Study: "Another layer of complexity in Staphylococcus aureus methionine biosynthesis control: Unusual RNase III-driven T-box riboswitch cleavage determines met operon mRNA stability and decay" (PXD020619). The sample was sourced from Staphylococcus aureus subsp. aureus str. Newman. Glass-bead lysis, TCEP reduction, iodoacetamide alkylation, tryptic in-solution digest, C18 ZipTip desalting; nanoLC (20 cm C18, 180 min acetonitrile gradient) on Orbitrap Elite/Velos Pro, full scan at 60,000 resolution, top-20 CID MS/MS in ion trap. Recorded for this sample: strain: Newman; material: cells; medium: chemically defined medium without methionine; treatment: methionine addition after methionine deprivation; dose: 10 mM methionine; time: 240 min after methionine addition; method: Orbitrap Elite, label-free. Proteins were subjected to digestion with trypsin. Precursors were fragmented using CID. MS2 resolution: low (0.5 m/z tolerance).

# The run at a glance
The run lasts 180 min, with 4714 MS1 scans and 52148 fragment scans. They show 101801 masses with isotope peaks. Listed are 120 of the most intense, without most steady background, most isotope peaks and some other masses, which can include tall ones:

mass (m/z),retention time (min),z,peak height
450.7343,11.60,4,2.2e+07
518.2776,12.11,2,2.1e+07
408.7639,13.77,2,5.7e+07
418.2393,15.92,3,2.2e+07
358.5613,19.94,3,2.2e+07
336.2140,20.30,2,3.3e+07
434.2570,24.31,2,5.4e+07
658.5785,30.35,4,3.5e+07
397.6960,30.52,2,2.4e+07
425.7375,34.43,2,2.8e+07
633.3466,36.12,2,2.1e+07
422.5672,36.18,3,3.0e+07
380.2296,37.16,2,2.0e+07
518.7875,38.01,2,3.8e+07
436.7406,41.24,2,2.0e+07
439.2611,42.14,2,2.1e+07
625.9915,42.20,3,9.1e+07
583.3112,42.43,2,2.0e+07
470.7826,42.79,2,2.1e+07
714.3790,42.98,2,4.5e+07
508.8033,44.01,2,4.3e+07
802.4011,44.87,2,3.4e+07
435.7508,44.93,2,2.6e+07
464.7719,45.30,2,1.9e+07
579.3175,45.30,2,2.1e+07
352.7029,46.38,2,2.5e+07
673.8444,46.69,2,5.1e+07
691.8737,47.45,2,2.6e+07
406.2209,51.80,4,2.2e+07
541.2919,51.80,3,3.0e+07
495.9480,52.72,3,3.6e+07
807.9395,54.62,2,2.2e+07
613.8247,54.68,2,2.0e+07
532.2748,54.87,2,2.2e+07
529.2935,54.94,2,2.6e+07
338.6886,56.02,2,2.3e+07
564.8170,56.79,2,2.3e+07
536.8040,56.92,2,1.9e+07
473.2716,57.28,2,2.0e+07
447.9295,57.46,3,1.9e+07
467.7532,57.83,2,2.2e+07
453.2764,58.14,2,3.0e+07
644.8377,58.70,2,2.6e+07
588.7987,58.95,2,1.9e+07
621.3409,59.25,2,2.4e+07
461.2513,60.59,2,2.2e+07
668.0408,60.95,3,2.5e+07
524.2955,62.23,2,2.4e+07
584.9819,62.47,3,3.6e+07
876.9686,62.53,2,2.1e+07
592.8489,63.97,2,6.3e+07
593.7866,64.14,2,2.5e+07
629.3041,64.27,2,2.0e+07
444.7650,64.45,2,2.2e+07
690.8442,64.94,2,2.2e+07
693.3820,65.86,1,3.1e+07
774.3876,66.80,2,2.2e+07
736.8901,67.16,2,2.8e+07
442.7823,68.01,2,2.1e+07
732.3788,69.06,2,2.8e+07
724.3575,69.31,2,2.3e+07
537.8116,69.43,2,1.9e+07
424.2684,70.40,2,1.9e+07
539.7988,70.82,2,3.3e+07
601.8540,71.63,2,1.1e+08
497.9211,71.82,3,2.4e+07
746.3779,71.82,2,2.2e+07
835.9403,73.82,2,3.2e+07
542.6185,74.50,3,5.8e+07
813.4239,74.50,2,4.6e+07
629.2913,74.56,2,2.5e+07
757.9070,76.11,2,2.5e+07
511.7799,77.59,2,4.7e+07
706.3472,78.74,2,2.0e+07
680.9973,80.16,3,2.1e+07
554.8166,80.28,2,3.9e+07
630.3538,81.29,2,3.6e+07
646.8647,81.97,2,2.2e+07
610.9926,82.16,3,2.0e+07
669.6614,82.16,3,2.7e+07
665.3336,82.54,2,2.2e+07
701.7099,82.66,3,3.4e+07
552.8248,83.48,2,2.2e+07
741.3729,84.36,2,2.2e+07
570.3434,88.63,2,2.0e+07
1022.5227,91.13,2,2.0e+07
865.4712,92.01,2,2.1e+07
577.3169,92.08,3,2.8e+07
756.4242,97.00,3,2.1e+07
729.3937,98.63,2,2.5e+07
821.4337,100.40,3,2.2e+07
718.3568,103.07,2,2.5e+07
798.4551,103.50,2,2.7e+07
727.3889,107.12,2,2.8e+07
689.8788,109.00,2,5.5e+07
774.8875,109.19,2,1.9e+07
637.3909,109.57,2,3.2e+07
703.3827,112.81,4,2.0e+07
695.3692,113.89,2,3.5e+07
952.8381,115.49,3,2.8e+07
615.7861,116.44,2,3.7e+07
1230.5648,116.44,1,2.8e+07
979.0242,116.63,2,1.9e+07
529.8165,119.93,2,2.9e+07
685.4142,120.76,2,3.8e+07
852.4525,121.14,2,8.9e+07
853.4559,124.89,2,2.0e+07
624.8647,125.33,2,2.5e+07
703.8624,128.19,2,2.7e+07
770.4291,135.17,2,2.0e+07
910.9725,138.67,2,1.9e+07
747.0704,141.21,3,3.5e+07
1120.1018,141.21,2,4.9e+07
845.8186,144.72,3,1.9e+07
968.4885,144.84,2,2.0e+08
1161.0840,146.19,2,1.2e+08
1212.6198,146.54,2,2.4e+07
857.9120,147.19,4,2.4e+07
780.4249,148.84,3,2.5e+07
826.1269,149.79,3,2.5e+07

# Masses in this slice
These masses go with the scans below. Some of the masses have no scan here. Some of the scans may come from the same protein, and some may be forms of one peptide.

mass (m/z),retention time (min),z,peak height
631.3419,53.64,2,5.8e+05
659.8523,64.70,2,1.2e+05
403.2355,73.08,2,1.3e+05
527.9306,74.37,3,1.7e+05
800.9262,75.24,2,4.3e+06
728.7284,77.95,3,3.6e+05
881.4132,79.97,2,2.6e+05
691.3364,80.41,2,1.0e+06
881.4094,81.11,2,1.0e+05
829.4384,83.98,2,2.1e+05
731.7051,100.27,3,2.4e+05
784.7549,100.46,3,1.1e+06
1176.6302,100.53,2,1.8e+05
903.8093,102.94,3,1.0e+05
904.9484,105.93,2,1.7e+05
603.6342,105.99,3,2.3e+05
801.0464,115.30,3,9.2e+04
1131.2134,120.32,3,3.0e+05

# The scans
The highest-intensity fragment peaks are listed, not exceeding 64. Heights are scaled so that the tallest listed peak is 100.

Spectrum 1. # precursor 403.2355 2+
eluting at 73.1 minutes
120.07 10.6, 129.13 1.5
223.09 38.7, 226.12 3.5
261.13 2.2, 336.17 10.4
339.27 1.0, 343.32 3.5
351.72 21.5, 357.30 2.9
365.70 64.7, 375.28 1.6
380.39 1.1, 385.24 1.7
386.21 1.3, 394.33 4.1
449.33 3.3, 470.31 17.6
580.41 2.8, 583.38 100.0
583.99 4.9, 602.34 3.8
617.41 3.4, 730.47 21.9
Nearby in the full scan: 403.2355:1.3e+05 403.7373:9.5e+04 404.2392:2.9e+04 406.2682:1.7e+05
Sequences that fit:
* KPMILFG	99%
Annotated peaks: b5 at 583.38 | b6²⁺ at 365.70 | y2 at 223.09 | b6 at 730.47 | b4 at 470.31 | immonium F at 120.07 | y3 at 336.17 | prec-H2O²⁺ at 394.33 | b2 at 226.12 | y4 at 449.33 | b3 at 357.30 | y5 at 580.41 | b3-H2O at 339.27

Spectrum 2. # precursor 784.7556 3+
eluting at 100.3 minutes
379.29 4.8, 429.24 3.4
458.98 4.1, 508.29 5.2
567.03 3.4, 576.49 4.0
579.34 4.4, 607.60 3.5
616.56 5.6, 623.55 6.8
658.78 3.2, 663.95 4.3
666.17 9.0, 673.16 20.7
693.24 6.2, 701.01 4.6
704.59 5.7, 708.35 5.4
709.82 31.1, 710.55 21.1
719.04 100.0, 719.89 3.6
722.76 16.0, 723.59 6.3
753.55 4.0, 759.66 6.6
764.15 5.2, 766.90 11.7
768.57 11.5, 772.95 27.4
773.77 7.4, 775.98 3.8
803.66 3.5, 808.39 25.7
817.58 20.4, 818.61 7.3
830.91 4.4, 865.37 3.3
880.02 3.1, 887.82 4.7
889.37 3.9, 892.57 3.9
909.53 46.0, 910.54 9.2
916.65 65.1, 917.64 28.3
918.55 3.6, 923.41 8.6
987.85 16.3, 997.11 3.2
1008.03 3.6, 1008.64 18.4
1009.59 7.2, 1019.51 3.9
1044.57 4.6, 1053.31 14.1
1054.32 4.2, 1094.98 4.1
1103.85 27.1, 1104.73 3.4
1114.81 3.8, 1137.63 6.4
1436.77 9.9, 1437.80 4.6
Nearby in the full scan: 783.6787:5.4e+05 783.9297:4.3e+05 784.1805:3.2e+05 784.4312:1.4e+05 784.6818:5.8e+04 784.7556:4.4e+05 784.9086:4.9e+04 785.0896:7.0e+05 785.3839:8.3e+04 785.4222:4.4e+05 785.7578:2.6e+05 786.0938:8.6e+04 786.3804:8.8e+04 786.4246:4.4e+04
Sequences that fit:
* VIHLIGAIVPTTEVTDNAEMTK	99%
Annotated peaks: y13²⁺ at 719.04 | b9 at 916.65 | y8 at 909.53 | y13-H2O²⁺ at 709.82 | b9 13C at 917.64 | b15²⁺ at 772.95 | b21²⁺ at 1103.85 | y7 at 808.39 | b13²⁺ at 673.16 | b8 at 817.58 | y9 at 1008.64 | b19²⁺ at 987.85 | b14²⁺ at 722.76 | b20²⁺ at 1053.31 | y14²⁺ at 768.57 | y13 at 1436.77 | y8 13C at 910.54 | b18²⁺ at 923.41 | b8 13C at 818.61 | y9 13C at 1009.59 | y10 at 1137.63 | b7 at 704.59 | y4 at 508.29 | y3 at 379.29 | y13 13C at 1437.80 | y5 at 579.34 | b13-H2O²⁺ at 663.95 | b9²⁺ at 458.98 | b5 at 576.49 | b11 at 1114.81 | y17-H2O²⁺ at 880.02

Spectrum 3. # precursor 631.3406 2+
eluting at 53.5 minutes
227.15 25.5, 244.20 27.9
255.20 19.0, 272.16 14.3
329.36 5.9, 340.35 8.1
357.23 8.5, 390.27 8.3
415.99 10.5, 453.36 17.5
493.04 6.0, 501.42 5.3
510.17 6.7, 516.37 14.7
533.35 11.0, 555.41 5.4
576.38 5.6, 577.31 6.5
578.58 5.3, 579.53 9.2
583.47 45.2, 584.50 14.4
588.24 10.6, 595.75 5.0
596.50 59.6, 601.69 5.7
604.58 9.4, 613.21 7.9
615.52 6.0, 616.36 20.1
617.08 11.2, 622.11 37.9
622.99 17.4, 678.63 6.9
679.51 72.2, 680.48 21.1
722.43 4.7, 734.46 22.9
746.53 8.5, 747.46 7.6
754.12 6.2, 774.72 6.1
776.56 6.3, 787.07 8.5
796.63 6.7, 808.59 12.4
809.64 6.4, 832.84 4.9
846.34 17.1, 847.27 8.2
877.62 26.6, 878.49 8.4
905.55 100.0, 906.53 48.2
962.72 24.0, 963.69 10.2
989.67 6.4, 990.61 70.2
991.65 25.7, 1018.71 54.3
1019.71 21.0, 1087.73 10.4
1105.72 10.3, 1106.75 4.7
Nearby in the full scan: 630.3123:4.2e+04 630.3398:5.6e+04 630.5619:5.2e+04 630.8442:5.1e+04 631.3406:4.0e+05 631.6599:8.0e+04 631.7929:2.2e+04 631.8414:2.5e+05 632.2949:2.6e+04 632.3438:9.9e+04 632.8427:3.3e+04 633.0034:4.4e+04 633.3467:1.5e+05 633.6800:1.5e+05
Sequences that fit:
* SRLPEYMIPR	99%
Annotated peaks: y7 at 905.55 | y5 at 679.51 | b8 at 990.61 | y8 at 1018.71 | y7 13C at 906.53 | b5 at 583.47 | prec-H2O²⁺ at 622.11 | b2 at 244.20 | b7 at 877.62 | b8 13C at 991.65 | b2-NH3 at 227.15 | y5 13C at 680.48 | y8 13C at 1019.71 | y2-NH3 at 255.20 | y7²⁺ at 453.36 | y4 at 516.37 | b5 13C at 584.50 | y2 at 272.16 | y6 at 808.59 | y9²⁺ at 588.24 | b9 at 1087.73 | b6 at 746.53 | b3 at 357.23 | b7 13C at 878.49 | b3-NH3 at 340.35 | y6 13C at 809.64 | a3 at 329.36 | a5 at 555.41

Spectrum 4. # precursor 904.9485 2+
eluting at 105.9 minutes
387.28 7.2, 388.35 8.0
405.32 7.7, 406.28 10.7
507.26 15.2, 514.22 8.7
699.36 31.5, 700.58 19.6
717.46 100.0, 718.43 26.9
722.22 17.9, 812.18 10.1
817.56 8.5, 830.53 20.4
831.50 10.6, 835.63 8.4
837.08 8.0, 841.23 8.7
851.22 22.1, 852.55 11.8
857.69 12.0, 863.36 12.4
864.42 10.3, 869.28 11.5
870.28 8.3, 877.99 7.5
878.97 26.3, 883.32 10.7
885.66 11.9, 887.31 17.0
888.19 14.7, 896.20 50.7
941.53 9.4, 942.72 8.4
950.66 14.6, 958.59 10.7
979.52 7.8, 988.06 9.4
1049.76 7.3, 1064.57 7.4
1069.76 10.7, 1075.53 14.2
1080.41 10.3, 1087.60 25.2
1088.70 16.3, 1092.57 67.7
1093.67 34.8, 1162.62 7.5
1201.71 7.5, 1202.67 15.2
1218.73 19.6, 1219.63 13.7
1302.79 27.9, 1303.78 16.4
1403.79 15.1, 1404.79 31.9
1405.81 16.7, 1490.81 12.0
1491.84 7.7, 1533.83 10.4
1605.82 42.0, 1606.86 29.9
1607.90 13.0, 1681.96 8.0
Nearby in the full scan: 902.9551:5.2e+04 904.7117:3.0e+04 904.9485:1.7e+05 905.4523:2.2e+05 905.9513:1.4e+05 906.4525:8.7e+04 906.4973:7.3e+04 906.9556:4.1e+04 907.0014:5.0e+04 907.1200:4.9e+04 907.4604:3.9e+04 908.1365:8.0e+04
Sequences that fit:
* KFEWMEQLPLTSN[Deamidated]GK	98%
Annotated peaks: y7 at 717.46 | b8 at 1092.57 | prec-H2O²⁺ at 896.20 | b13 at 1605.82 | b8 13C at 1093.67 | y12 at 1404.79 | b13 13C at 1606.86 | b10 at 1302.79 | y7 13C at 718.43 | y10 at 1087.60 | y8 at 830.53 | y11 at 1218.73 | y12 13C at 1405.81 | b10 13C at 1303.78 | y10 13C at 1088.70 | y5 at 507.26 | b11 at 1403.79 | b8-NH3 at 1075.53 | y11 13C at 1219.63 | b12 at 1490.81 | y9 at 958.59 | y4 at 406.28 | y8 13C at 831.50 | y13 at 1533.83 | y9-NH3 at 941.53 | y14²⁺ at 841.23 | b7 at 979.52 | b3 at 405.32 | b12 13C at 1491.84 | y11-NH3 at 1201.71 | a8 at 1064.57 | b3-H2O at 387.28

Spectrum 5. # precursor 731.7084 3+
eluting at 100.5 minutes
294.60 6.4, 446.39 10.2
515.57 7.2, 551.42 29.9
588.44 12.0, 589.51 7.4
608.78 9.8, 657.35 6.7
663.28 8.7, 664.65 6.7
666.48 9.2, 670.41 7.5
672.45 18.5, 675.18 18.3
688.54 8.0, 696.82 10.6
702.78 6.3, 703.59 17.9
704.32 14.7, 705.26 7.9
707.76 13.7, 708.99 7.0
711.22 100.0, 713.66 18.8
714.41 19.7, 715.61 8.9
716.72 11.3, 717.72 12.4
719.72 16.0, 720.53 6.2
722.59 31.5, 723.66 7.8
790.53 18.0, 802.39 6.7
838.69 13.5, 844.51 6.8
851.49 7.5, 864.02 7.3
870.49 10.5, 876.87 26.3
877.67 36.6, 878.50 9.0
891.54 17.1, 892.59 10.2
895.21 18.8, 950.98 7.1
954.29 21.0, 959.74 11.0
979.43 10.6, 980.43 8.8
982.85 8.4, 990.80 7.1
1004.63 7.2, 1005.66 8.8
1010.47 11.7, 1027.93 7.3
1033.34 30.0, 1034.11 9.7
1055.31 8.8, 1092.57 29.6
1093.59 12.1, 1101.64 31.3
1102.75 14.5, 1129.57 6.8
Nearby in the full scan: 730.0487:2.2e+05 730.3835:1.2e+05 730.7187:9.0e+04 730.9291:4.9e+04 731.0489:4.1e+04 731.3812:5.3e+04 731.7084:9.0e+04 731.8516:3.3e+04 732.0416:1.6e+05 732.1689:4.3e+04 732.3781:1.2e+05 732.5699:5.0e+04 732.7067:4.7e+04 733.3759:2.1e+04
Compared with scan 4, this peptide measures about 384.22 Da heavier. Recurring here: scan 4's b7 and b8. Moved by the same mass, divided by the ion's charge: scan 4's y4 to 790.53 (y7 here), y5 to 891.54 (y8 here), y7 to 1101.64 (y10 here), y14²⁺ to 1033.34 (y17²⁺ here).
Sequences that fit:
* KFEWMEQLPLTSN[Deamidated]GKIDR	95%
Annotated peaks: b5 at 722.59 | y10 at 1101.64 | y17²⁺ at 1033.34 | y10²⁺ at 551.42 | b8 at 1092.57 | y15²⁺ at 895.21 | y7 at 790.53 | y6 at 703.59 | y8 at 891.54 | b5-H2O at 704.32 | y10 13C at 1102.75 | b8 13C at 1093.59 | y5 at 588.44 | y16²⁺ at 959.74 | b7 at 979.43 | y8 13C at 892.59 | y8²⁺ at 446.39 | b5-H2O 13C at 705.26 | b5 13C at 723.66 | b6 at 851.49 | y9 at 1004.63

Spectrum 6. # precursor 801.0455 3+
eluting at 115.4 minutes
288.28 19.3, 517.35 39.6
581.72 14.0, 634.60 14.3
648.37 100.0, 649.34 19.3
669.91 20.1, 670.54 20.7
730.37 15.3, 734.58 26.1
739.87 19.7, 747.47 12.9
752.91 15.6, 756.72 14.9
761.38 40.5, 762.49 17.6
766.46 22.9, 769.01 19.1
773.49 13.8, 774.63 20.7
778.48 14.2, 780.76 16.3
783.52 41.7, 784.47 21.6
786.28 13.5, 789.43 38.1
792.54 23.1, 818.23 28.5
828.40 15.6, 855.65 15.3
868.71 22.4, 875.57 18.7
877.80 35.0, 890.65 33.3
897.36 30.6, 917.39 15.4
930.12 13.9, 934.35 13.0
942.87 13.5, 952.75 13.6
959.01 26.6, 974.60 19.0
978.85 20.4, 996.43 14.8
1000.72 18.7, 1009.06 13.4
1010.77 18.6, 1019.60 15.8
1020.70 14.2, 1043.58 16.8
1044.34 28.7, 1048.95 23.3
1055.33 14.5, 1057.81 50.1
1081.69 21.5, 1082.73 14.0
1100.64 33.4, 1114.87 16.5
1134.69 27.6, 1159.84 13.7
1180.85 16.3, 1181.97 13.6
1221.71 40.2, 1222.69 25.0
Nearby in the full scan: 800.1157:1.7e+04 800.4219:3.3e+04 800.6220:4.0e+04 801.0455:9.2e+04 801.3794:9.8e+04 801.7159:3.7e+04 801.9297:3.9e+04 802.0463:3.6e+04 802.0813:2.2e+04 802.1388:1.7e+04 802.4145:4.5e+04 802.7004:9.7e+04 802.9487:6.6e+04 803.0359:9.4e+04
Sequences that fit:
* YKTPEDYLAVSDEELMNDIR	99%
Annotated peaks: y5 at 648.37 | b18²⁺ at 1057.81 | y6 at 761.38 | y10 at 1221.71 | y4 at 517.35 | b15²⁺ at 877.80 | y7 at 890.65 | b7 at 897.36 | y9 at 1134.69 | b6 at 734.58 | y10 13C at 1222.69 | b15-H2O²⁺ at 868.71 | b9 at 1081.69 | y2 at 288.28 | y5 13C at 649.34 | b8 at 1010.77 | y6 13C at 762.49 | b10 at 1180.85 | y8 at 1019.60 | y13²⁺ at 752.91 | b13²⁺ at 756.72 | b11²⁺ at 634.60 | b9 13C at 1082.73 | b10 13C at 1181.97

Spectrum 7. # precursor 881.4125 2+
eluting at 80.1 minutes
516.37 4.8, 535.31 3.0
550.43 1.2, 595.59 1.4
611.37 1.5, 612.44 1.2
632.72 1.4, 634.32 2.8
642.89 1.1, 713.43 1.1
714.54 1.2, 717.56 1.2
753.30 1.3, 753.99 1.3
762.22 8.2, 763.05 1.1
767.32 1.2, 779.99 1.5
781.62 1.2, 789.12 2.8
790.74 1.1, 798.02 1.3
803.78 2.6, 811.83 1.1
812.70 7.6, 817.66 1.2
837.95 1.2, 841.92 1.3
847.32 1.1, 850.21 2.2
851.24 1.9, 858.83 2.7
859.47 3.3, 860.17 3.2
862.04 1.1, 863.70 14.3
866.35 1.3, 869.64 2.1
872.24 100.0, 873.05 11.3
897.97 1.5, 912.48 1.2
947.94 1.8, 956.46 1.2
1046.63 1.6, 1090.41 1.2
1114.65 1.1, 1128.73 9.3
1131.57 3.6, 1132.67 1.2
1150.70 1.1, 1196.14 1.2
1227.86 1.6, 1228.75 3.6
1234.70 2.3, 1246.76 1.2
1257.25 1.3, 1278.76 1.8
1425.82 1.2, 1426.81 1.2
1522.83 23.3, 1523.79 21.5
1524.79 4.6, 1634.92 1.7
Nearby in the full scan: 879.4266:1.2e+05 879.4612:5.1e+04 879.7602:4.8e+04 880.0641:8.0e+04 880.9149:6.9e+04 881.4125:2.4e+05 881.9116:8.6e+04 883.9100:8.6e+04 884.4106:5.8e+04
Sequences that fit: not identified

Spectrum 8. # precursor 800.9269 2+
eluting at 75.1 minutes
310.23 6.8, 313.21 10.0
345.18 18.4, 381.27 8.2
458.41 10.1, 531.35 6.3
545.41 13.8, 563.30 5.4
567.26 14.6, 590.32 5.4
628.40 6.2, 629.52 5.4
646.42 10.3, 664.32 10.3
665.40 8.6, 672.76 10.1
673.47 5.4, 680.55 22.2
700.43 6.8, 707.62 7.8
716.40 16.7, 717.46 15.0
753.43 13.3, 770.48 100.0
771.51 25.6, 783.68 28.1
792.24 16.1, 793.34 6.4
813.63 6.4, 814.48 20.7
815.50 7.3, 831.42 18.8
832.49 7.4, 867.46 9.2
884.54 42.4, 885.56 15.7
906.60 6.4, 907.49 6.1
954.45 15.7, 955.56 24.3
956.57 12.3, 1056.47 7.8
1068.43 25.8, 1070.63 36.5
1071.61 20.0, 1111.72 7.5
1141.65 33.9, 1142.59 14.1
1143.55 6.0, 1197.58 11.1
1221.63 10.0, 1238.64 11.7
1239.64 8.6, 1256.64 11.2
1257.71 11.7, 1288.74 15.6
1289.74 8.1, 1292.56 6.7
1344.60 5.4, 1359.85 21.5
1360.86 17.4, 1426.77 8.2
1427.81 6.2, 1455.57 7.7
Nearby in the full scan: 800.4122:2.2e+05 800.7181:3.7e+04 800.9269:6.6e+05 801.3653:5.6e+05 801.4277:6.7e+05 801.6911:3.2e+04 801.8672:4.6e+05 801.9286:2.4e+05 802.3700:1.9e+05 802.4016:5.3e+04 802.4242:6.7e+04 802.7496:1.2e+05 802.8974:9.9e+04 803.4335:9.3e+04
Sequences that fit:
* LQAFADANPQSIAVR	99%
Annotated peaks: y7 at 770.48 | y8 at 884.54 | y10 at 1070.63 | y11 at 1141.65 | y7 13C at 771.51 | y9 at 955.56 | y13²⁺ at 680.55 | y13 at 1359.85 | b8-NH3 at 814.48 | y10 13C at 1071.61 | b8 at 831.42 | y3 at 345.18 | y13 13C at 1360.86 | prec-H2O²⁺ at 792.24 | y8 13C at 885.56 | y12 at 1288.74 | y11 13C at 1142.59 | y5 at 545.41 | y9 13C at 956.57 | b12-H2O at 1238.64 | b12 at 1256.64 | b6 at 646.42 | y4 at 458.41 | b3 at 313.21 | b14 at 1426.77 | y12 13C at 1289.74 | b10 at 1056.47 | b8 13C at 832.49 | b8-NH3 13C at 815.50 | b7-NH3 at 700.43 | b5 at 531.35 | b14 13C at 1427.81 | b6-H2O at 628.40 | b11 at 1143.55 | y6 at 673.47

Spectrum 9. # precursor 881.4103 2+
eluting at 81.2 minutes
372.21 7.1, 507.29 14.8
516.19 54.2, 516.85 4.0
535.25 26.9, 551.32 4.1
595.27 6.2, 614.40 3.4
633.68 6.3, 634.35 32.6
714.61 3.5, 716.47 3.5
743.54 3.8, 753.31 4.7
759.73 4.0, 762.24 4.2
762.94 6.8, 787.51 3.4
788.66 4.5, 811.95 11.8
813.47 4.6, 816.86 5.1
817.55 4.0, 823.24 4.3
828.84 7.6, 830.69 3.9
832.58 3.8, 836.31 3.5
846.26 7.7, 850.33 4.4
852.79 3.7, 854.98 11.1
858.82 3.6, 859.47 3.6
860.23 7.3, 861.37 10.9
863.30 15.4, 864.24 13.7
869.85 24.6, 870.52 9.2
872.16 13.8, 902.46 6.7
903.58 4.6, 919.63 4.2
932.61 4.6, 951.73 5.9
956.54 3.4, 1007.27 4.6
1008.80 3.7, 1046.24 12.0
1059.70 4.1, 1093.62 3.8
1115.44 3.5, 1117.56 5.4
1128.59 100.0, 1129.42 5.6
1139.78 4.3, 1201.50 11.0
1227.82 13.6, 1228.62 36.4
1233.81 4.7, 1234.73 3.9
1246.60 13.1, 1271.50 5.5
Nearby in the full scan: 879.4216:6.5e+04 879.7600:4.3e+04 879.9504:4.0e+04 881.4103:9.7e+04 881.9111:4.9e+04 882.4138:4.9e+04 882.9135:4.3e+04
Sequences that fit:
* [Delta:H(2)C(2)]-AGC[Carbamidomethyl]GYVPVDTSIPEDR	85%
* something else	15%
Annotated peaks: y10 at 1128.59 | y4 at 516.19 | b12-H2O at 1228.62 | b6 at 634.35 | b5 at 535.25 | a5 or y9-H2O²⁺ at 507.29 | y11 at 1227.82 | b12 at 1246.60 | b4 at 372.21 | y10 13C at 1129.42 | y8 at 932.61 | y7 at 817.55 | b11-H2O at 1115.44 | y6 at 716.47 | y11²⁺ at 614.40

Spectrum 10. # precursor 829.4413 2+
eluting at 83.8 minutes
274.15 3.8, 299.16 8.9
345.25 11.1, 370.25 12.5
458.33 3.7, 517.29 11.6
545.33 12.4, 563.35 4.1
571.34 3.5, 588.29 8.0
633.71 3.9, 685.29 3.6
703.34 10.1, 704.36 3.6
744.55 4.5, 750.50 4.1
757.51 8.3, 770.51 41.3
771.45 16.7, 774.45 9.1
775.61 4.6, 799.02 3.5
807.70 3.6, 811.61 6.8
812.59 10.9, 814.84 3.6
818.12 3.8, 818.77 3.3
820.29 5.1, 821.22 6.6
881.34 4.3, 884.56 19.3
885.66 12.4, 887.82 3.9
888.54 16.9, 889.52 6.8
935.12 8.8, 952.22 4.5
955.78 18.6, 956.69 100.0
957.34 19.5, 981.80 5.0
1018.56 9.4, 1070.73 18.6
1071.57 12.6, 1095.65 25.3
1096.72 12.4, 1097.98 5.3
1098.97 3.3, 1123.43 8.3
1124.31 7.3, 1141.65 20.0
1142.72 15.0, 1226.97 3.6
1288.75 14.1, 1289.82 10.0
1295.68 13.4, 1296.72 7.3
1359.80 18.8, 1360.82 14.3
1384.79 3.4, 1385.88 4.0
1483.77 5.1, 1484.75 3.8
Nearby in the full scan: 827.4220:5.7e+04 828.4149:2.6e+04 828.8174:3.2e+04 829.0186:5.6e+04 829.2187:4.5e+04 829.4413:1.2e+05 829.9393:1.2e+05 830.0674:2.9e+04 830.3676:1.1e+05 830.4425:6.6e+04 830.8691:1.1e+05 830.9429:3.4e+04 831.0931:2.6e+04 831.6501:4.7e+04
Against scan 8, this peptide measures about 57.03 Da heavier. Recurring here: that scan's y5, y7, y8, y9, y10, y11, y12 and y13. Moved by the same mass: that scan's b3 to 370.25, b5 to 588.29, b6 to 703.34, b8 to 888.54, b14 to 1483.77.
Sequences that fit:
* [Carbamidomethyl]-LQAFADANPQSIAVR	85%
* something else	15%
Annotated peaks: y7 at 770.51 | b10-H2O at 1095.65 | y11 at 1141.65 | y8 at 884.56 | y13 at 1359.80 | y10 at 1070.73 | y9 at 955.78 | b8 at 888.54 | y7 13C at 771.45 | y11 13C at 1142.72 | y13 13C at 1360.82 | y12 at 1288.75 | b12-H2O at 1295.68 | y10 13C at 1071.57 | b3 at 370.25 | y5 at 545.33 | b10-H2O 13C at 1096.72 | y8 13C at 885.66 | b4 at 517.29 | y3 at 345.25 | b6 at 703.34 | y12 13C at 1289.82 | b7 at 774.45 | b2 at 299.16 | b5 at 588.29 | b8 13C at 889.52 | b14 at 1483.77 | b7 13C at 775.61 | y14²⁺ at 744.55 | y2 at 274.15 | b14 13C at 1484.75 | y4 at 458.33 | b6 13C at 704.36 | b6-H2O at 685.29 | b5-NH3 at 571.34 | b13 at 1384.79

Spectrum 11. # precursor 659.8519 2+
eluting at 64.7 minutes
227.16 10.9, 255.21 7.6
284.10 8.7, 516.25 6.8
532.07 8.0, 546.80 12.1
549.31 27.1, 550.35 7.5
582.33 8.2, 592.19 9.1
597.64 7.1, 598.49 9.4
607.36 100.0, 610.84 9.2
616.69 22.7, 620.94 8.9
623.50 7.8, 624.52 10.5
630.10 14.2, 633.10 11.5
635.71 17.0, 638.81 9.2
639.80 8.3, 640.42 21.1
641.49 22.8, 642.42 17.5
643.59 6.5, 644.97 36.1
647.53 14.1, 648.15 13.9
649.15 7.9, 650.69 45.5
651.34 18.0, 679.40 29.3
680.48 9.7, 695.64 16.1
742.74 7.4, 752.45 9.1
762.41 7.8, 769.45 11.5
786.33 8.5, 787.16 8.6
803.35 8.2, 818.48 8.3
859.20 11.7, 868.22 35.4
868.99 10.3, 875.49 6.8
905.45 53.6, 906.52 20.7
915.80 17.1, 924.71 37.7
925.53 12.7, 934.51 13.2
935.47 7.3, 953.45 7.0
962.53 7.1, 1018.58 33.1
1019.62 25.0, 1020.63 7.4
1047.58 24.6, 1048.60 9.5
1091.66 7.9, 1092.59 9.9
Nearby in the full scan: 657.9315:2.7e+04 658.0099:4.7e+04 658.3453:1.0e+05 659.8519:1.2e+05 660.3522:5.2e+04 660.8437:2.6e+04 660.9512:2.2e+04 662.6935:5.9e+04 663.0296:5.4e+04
Relative to scan 3, this peptide measures about 57.02 Da heavier. The peaks in common include scan 3's y4, y5, y7 and y8. Shifted by that mass: that scan's b5 to 640.42, b6 to 803.35, b7 to 934.51, b8 to 1047.58.
Sequences that fit:
* [Carbamidomethyl]-SRLPEYMIPR	55%
* something else	45%
Annotated peaks: y7 at 905.45 | prec-H2O²⁺ at 650.69 | y8 at 1018.58 | y5 at 679.40 | y8 13C at 1019.62 | b8 at 1047.58 | b5 at 640.42 | y7 13C at 906.52 | b7 at 934.51 | y5 13C at 680.48 | b8 13C at 1048.60 | b2-NH3 at 284.10 | b6-NH3 at 786.33 | b6 at 803.35 | b5-NH3 at 623.50 | y2-NH3 at 255.21 | b7 13C at 935.47 | y4 at 516.25

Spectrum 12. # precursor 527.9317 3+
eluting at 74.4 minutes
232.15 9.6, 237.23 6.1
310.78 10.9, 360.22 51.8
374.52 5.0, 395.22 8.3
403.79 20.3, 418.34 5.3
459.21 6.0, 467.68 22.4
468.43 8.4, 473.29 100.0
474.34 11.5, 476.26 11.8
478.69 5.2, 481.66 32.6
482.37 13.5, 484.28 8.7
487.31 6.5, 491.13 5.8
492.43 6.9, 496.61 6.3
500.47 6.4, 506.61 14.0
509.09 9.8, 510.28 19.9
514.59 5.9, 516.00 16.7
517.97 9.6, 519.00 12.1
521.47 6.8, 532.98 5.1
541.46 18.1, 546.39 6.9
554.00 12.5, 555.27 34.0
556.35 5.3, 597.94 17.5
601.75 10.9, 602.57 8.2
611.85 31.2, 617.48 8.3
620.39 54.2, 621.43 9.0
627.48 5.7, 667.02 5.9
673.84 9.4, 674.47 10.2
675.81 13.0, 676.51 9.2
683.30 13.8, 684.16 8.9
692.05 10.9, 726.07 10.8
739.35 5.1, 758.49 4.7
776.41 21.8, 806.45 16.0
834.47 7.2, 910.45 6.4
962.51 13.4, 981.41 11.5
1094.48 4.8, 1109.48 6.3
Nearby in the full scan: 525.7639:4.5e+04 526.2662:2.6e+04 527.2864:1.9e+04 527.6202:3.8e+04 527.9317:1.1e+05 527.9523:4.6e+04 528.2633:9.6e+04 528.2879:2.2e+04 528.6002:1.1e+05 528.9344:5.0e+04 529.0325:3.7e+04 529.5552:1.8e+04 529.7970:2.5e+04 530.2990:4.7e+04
Sequences that fit:
* AKFEN[Deamidated]GQWFIQGR	80%
* AKFENGQ[Deamidated]WFIQGR	15%
Annotated peaks (best match): y4 at 473.29 | y5 at 620.39 | y3 at 360.22 | b9²⁺ at 555.27 | b8²⁺ at 481.66 | b10²⁺ at 611.85 | y7²⁺ at 467.68 | b7 at 776.41 | y6²⁺ at 403.79 | y6 at 806.45 | b8 at 962.51 | b11²⁺ at 675.81 | y9²⁺ at 554.00 | b4 at 476.26 | y4 13C at 474.34 | y5²⁺ at 310.78 | y11²⁺ at 692.05 | y2 at 232.15 | y5 13C at 621.43 | b9-H2O²⁺ at 546.39 | y8-H2O²⁺ at 487.31 | b9 at 1109.48 | y4²⁺ at 237.23 | b11-H2O²⁺ at 667.02

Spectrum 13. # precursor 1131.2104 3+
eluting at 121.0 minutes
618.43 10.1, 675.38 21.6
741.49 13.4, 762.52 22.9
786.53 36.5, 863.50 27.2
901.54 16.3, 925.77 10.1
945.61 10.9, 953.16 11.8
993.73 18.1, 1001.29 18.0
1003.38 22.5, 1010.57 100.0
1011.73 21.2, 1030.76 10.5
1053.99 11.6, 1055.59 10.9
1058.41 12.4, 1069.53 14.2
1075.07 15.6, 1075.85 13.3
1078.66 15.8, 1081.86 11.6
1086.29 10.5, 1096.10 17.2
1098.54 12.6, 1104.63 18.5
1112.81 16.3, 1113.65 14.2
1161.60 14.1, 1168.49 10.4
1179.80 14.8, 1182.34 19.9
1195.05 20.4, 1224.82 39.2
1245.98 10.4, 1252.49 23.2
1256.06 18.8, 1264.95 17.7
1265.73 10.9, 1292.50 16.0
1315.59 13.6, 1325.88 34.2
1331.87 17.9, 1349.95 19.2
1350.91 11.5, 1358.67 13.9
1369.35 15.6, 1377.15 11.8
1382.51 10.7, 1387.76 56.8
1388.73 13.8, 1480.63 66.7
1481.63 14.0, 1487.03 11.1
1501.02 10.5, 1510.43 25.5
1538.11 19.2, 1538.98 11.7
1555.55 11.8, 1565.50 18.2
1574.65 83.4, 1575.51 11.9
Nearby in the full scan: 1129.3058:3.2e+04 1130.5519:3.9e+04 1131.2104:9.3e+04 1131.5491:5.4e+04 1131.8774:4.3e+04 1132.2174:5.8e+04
Sequences that fit:
* TSQDPVIFDSQ[Deamidated]IKDNDTVYTIFTSGSTGEPK	50%
* TSQDPVIFDSQIKDN[Deamidated]DTVYTIFTSGSTGEPK	35%
* something else	15%
Annotated peaks (best match): y10 at 1010.57 | b29²⁺ at 1574.65 | y27²⁺ at 1480.63 | y13 at 1387.76 | y12 at 1224.82 | y24²⁺ at 1325.88 | y9 at 863.50 | b28²⁺ at 1510.43 | y8 at 762.52 | y7 at 675.38 | y10 13C at 1011.73 | y13 13C at 1388.73 | b23²⁺ or b12-NH3 at 1315.59 | b7 at 741.49 | y19²⁺ at 1030.76 | y6 at 618.43

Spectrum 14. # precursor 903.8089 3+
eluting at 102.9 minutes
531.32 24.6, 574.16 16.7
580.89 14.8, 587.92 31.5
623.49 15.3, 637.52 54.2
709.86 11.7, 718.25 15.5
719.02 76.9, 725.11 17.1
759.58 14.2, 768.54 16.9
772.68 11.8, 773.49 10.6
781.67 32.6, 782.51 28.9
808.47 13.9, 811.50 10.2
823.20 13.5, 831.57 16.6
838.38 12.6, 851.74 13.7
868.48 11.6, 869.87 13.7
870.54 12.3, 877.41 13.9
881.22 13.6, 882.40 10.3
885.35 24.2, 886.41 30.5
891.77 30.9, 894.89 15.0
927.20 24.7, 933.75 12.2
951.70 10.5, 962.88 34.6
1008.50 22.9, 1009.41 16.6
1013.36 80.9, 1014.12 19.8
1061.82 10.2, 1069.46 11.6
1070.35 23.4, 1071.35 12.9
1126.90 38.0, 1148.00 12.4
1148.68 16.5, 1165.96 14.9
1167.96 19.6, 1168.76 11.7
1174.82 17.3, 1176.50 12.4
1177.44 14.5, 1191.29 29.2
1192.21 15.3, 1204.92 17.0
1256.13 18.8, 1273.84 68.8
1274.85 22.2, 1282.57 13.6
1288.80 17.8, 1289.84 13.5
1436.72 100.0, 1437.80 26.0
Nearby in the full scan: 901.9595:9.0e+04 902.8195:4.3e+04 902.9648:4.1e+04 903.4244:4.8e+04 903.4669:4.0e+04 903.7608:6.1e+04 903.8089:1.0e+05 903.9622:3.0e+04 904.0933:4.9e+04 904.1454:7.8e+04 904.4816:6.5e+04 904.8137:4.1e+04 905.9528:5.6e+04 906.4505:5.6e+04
Against scan 2, the neutral mass is about 357.16 Da heavier. Shared peaks include that scan's y7, y9, y13, y13²⁺ and y14²⁺. Shifted by that mass, divided by the ion's charge: that scan's b5 to 933.75 (b8 here), b8 to 1174.82 (b11 here), b9 to 1273.84 (b12 here), b9²⁺ to 637.52 (b12²⁺ here), b15²⁺ to 951.70 (b18²⁺ here).
Sequences that fit:
* NDKVIHLIGAIVPTTEVTDNAEMTK	99%
Annotated peaks: y13 at 1436.72 | y13²⁺ at 719.02 | b12 at 1273.84 | b12²⁺ at 637.52 | y21²⁺ at 1126.90 | b11²⁺ at 587.92 | y13 13C at 1437.80 | b10²⁺ at 531.32 | y9 at 1008.50 | b12 13C at 1274.85 | b11 at 1174.82 | y14²⁺ at 768.54 | y7 at 808.47 | b16²⁺ or y16-H2O²⁺ at 851.74 | b24²⁺ at 1282.57 | b8 at 933.75 | b18²⁺ at 951.70 | b10 or y20-H2O²⁺ at 1061.82

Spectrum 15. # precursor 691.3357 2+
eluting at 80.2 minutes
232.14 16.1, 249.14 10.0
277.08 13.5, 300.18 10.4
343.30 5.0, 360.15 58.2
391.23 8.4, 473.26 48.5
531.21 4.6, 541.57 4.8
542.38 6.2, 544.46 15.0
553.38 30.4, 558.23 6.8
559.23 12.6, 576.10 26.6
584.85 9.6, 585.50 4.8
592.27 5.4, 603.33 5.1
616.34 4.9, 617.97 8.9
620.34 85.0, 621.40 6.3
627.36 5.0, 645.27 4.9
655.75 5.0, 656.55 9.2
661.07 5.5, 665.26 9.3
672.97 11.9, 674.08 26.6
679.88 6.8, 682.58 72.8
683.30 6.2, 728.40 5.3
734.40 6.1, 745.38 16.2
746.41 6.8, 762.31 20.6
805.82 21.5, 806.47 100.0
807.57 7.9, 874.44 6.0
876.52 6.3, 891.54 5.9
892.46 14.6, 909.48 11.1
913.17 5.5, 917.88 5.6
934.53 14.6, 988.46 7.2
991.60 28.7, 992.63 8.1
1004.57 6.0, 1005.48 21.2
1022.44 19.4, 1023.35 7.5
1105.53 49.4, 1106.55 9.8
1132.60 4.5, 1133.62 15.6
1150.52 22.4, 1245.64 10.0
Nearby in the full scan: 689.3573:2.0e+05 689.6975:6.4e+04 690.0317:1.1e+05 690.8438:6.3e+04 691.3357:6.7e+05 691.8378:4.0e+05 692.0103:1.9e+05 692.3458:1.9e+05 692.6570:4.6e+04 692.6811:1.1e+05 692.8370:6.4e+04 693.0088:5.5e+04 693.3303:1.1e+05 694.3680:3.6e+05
Sequences that fit:
* FENGQWFIQGR	99%
Annotated peaks: y6 at 806.47 | y5 at 620.34 | prec-H2O²⁺ at 682.58 | y3 at 360.15 | y9 at 1105.53 | y4 at 473.26 | y9²⁺ at 553.38 | y8 at 991.60 | b5 at 576.10 | b9 at 1150.52 | b8-NH3 at 1005.48 | b6 at 762.31 | b8 at 1022.44 | b6-NH3 at 745.38 | y2 at 232.14 | y7 at 934.53 | b2 at 277.08 | b5-NH3 at 559.23 | b7 at 909.48 | a2 at 249.14 | y9 13C at 1106.55 | y10²⁺ at 617.97 | b3 at 391.23 | y8 13C at 992.63 | y6 13C at 807.57 | b8 13C at 1023.35 | b5-H2O at 558.23 | b6-NH3 13C at 746.41 | y5 13C at 621.40 | a6 at 734.40 | b8-H2O at 1004.57 | y5-NH3 at 603.33 | y3-NH3 at 343.30 | b9-H2O at 1132.60

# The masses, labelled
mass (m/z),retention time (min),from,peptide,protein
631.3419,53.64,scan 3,SRLPEYMIPR,dltA
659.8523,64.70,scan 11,[Carbamidomethyl]-SRLPEYMIPR (uncertain),"dltA, if the peptide is right"
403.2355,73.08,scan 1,KPMILFG,dltA
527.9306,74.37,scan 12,AKFEN[Deamidated]GQWFIQGR (site uncertain),dltA
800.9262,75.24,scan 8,LQAFADANPQSIAVR,dltA
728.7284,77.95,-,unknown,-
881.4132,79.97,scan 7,unknown,-
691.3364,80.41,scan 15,FENGQWFIQGR,dltA
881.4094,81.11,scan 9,[Delta:H(2)C(2)]-AGC[Carbamidomethyl]GYVPVDTSIPEDR,dltA
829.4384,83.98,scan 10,[Carbamidomethyl]-LQAFADANPQSIAVR,dltA
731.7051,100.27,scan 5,KFEWMEQLPLTSN[Deamidated]GKIDR,dltA
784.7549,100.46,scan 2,VIHLIGAIVPTTEVTDNAEMTK,dltA
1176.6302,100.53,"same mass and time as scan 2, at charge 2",VIHLIGAIVPTTEVTDNAEMTK,dltA
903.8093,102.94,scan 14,NDKVIHLIGAIVPTTEVTDNAEMTK,dltA
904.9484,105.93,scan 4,KFEWMEQLPLTSN[Deamidated]GK,dltA
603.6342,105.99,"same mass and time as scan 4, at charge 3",KFEWMEQLPLTSN[Deamidated]GK,dltA
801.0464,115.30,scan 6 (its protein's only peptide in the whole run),YKTPEDYLAVSDEELMNDIR,nth (rests on one peptide)
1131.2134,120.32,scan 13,TSQDPVIFDSQ[Deamidated]IKDNDTVYTIFTSGSTGEPK (site uncertain),dltA

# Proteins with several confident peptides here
- Scans 1, 2, 3, 4, 5, 8, 9, 10, 12, 13, 14 and 15: 11 peptides of D-alanine--D-alanyl carrier protein ligase (dltA, A6QFE3). These scans cover residues 8-22, 49-55, 71-86, 122-152, 367-379, 417-441 and 449-476 of its 485 residues. Scan 11 may belong here too.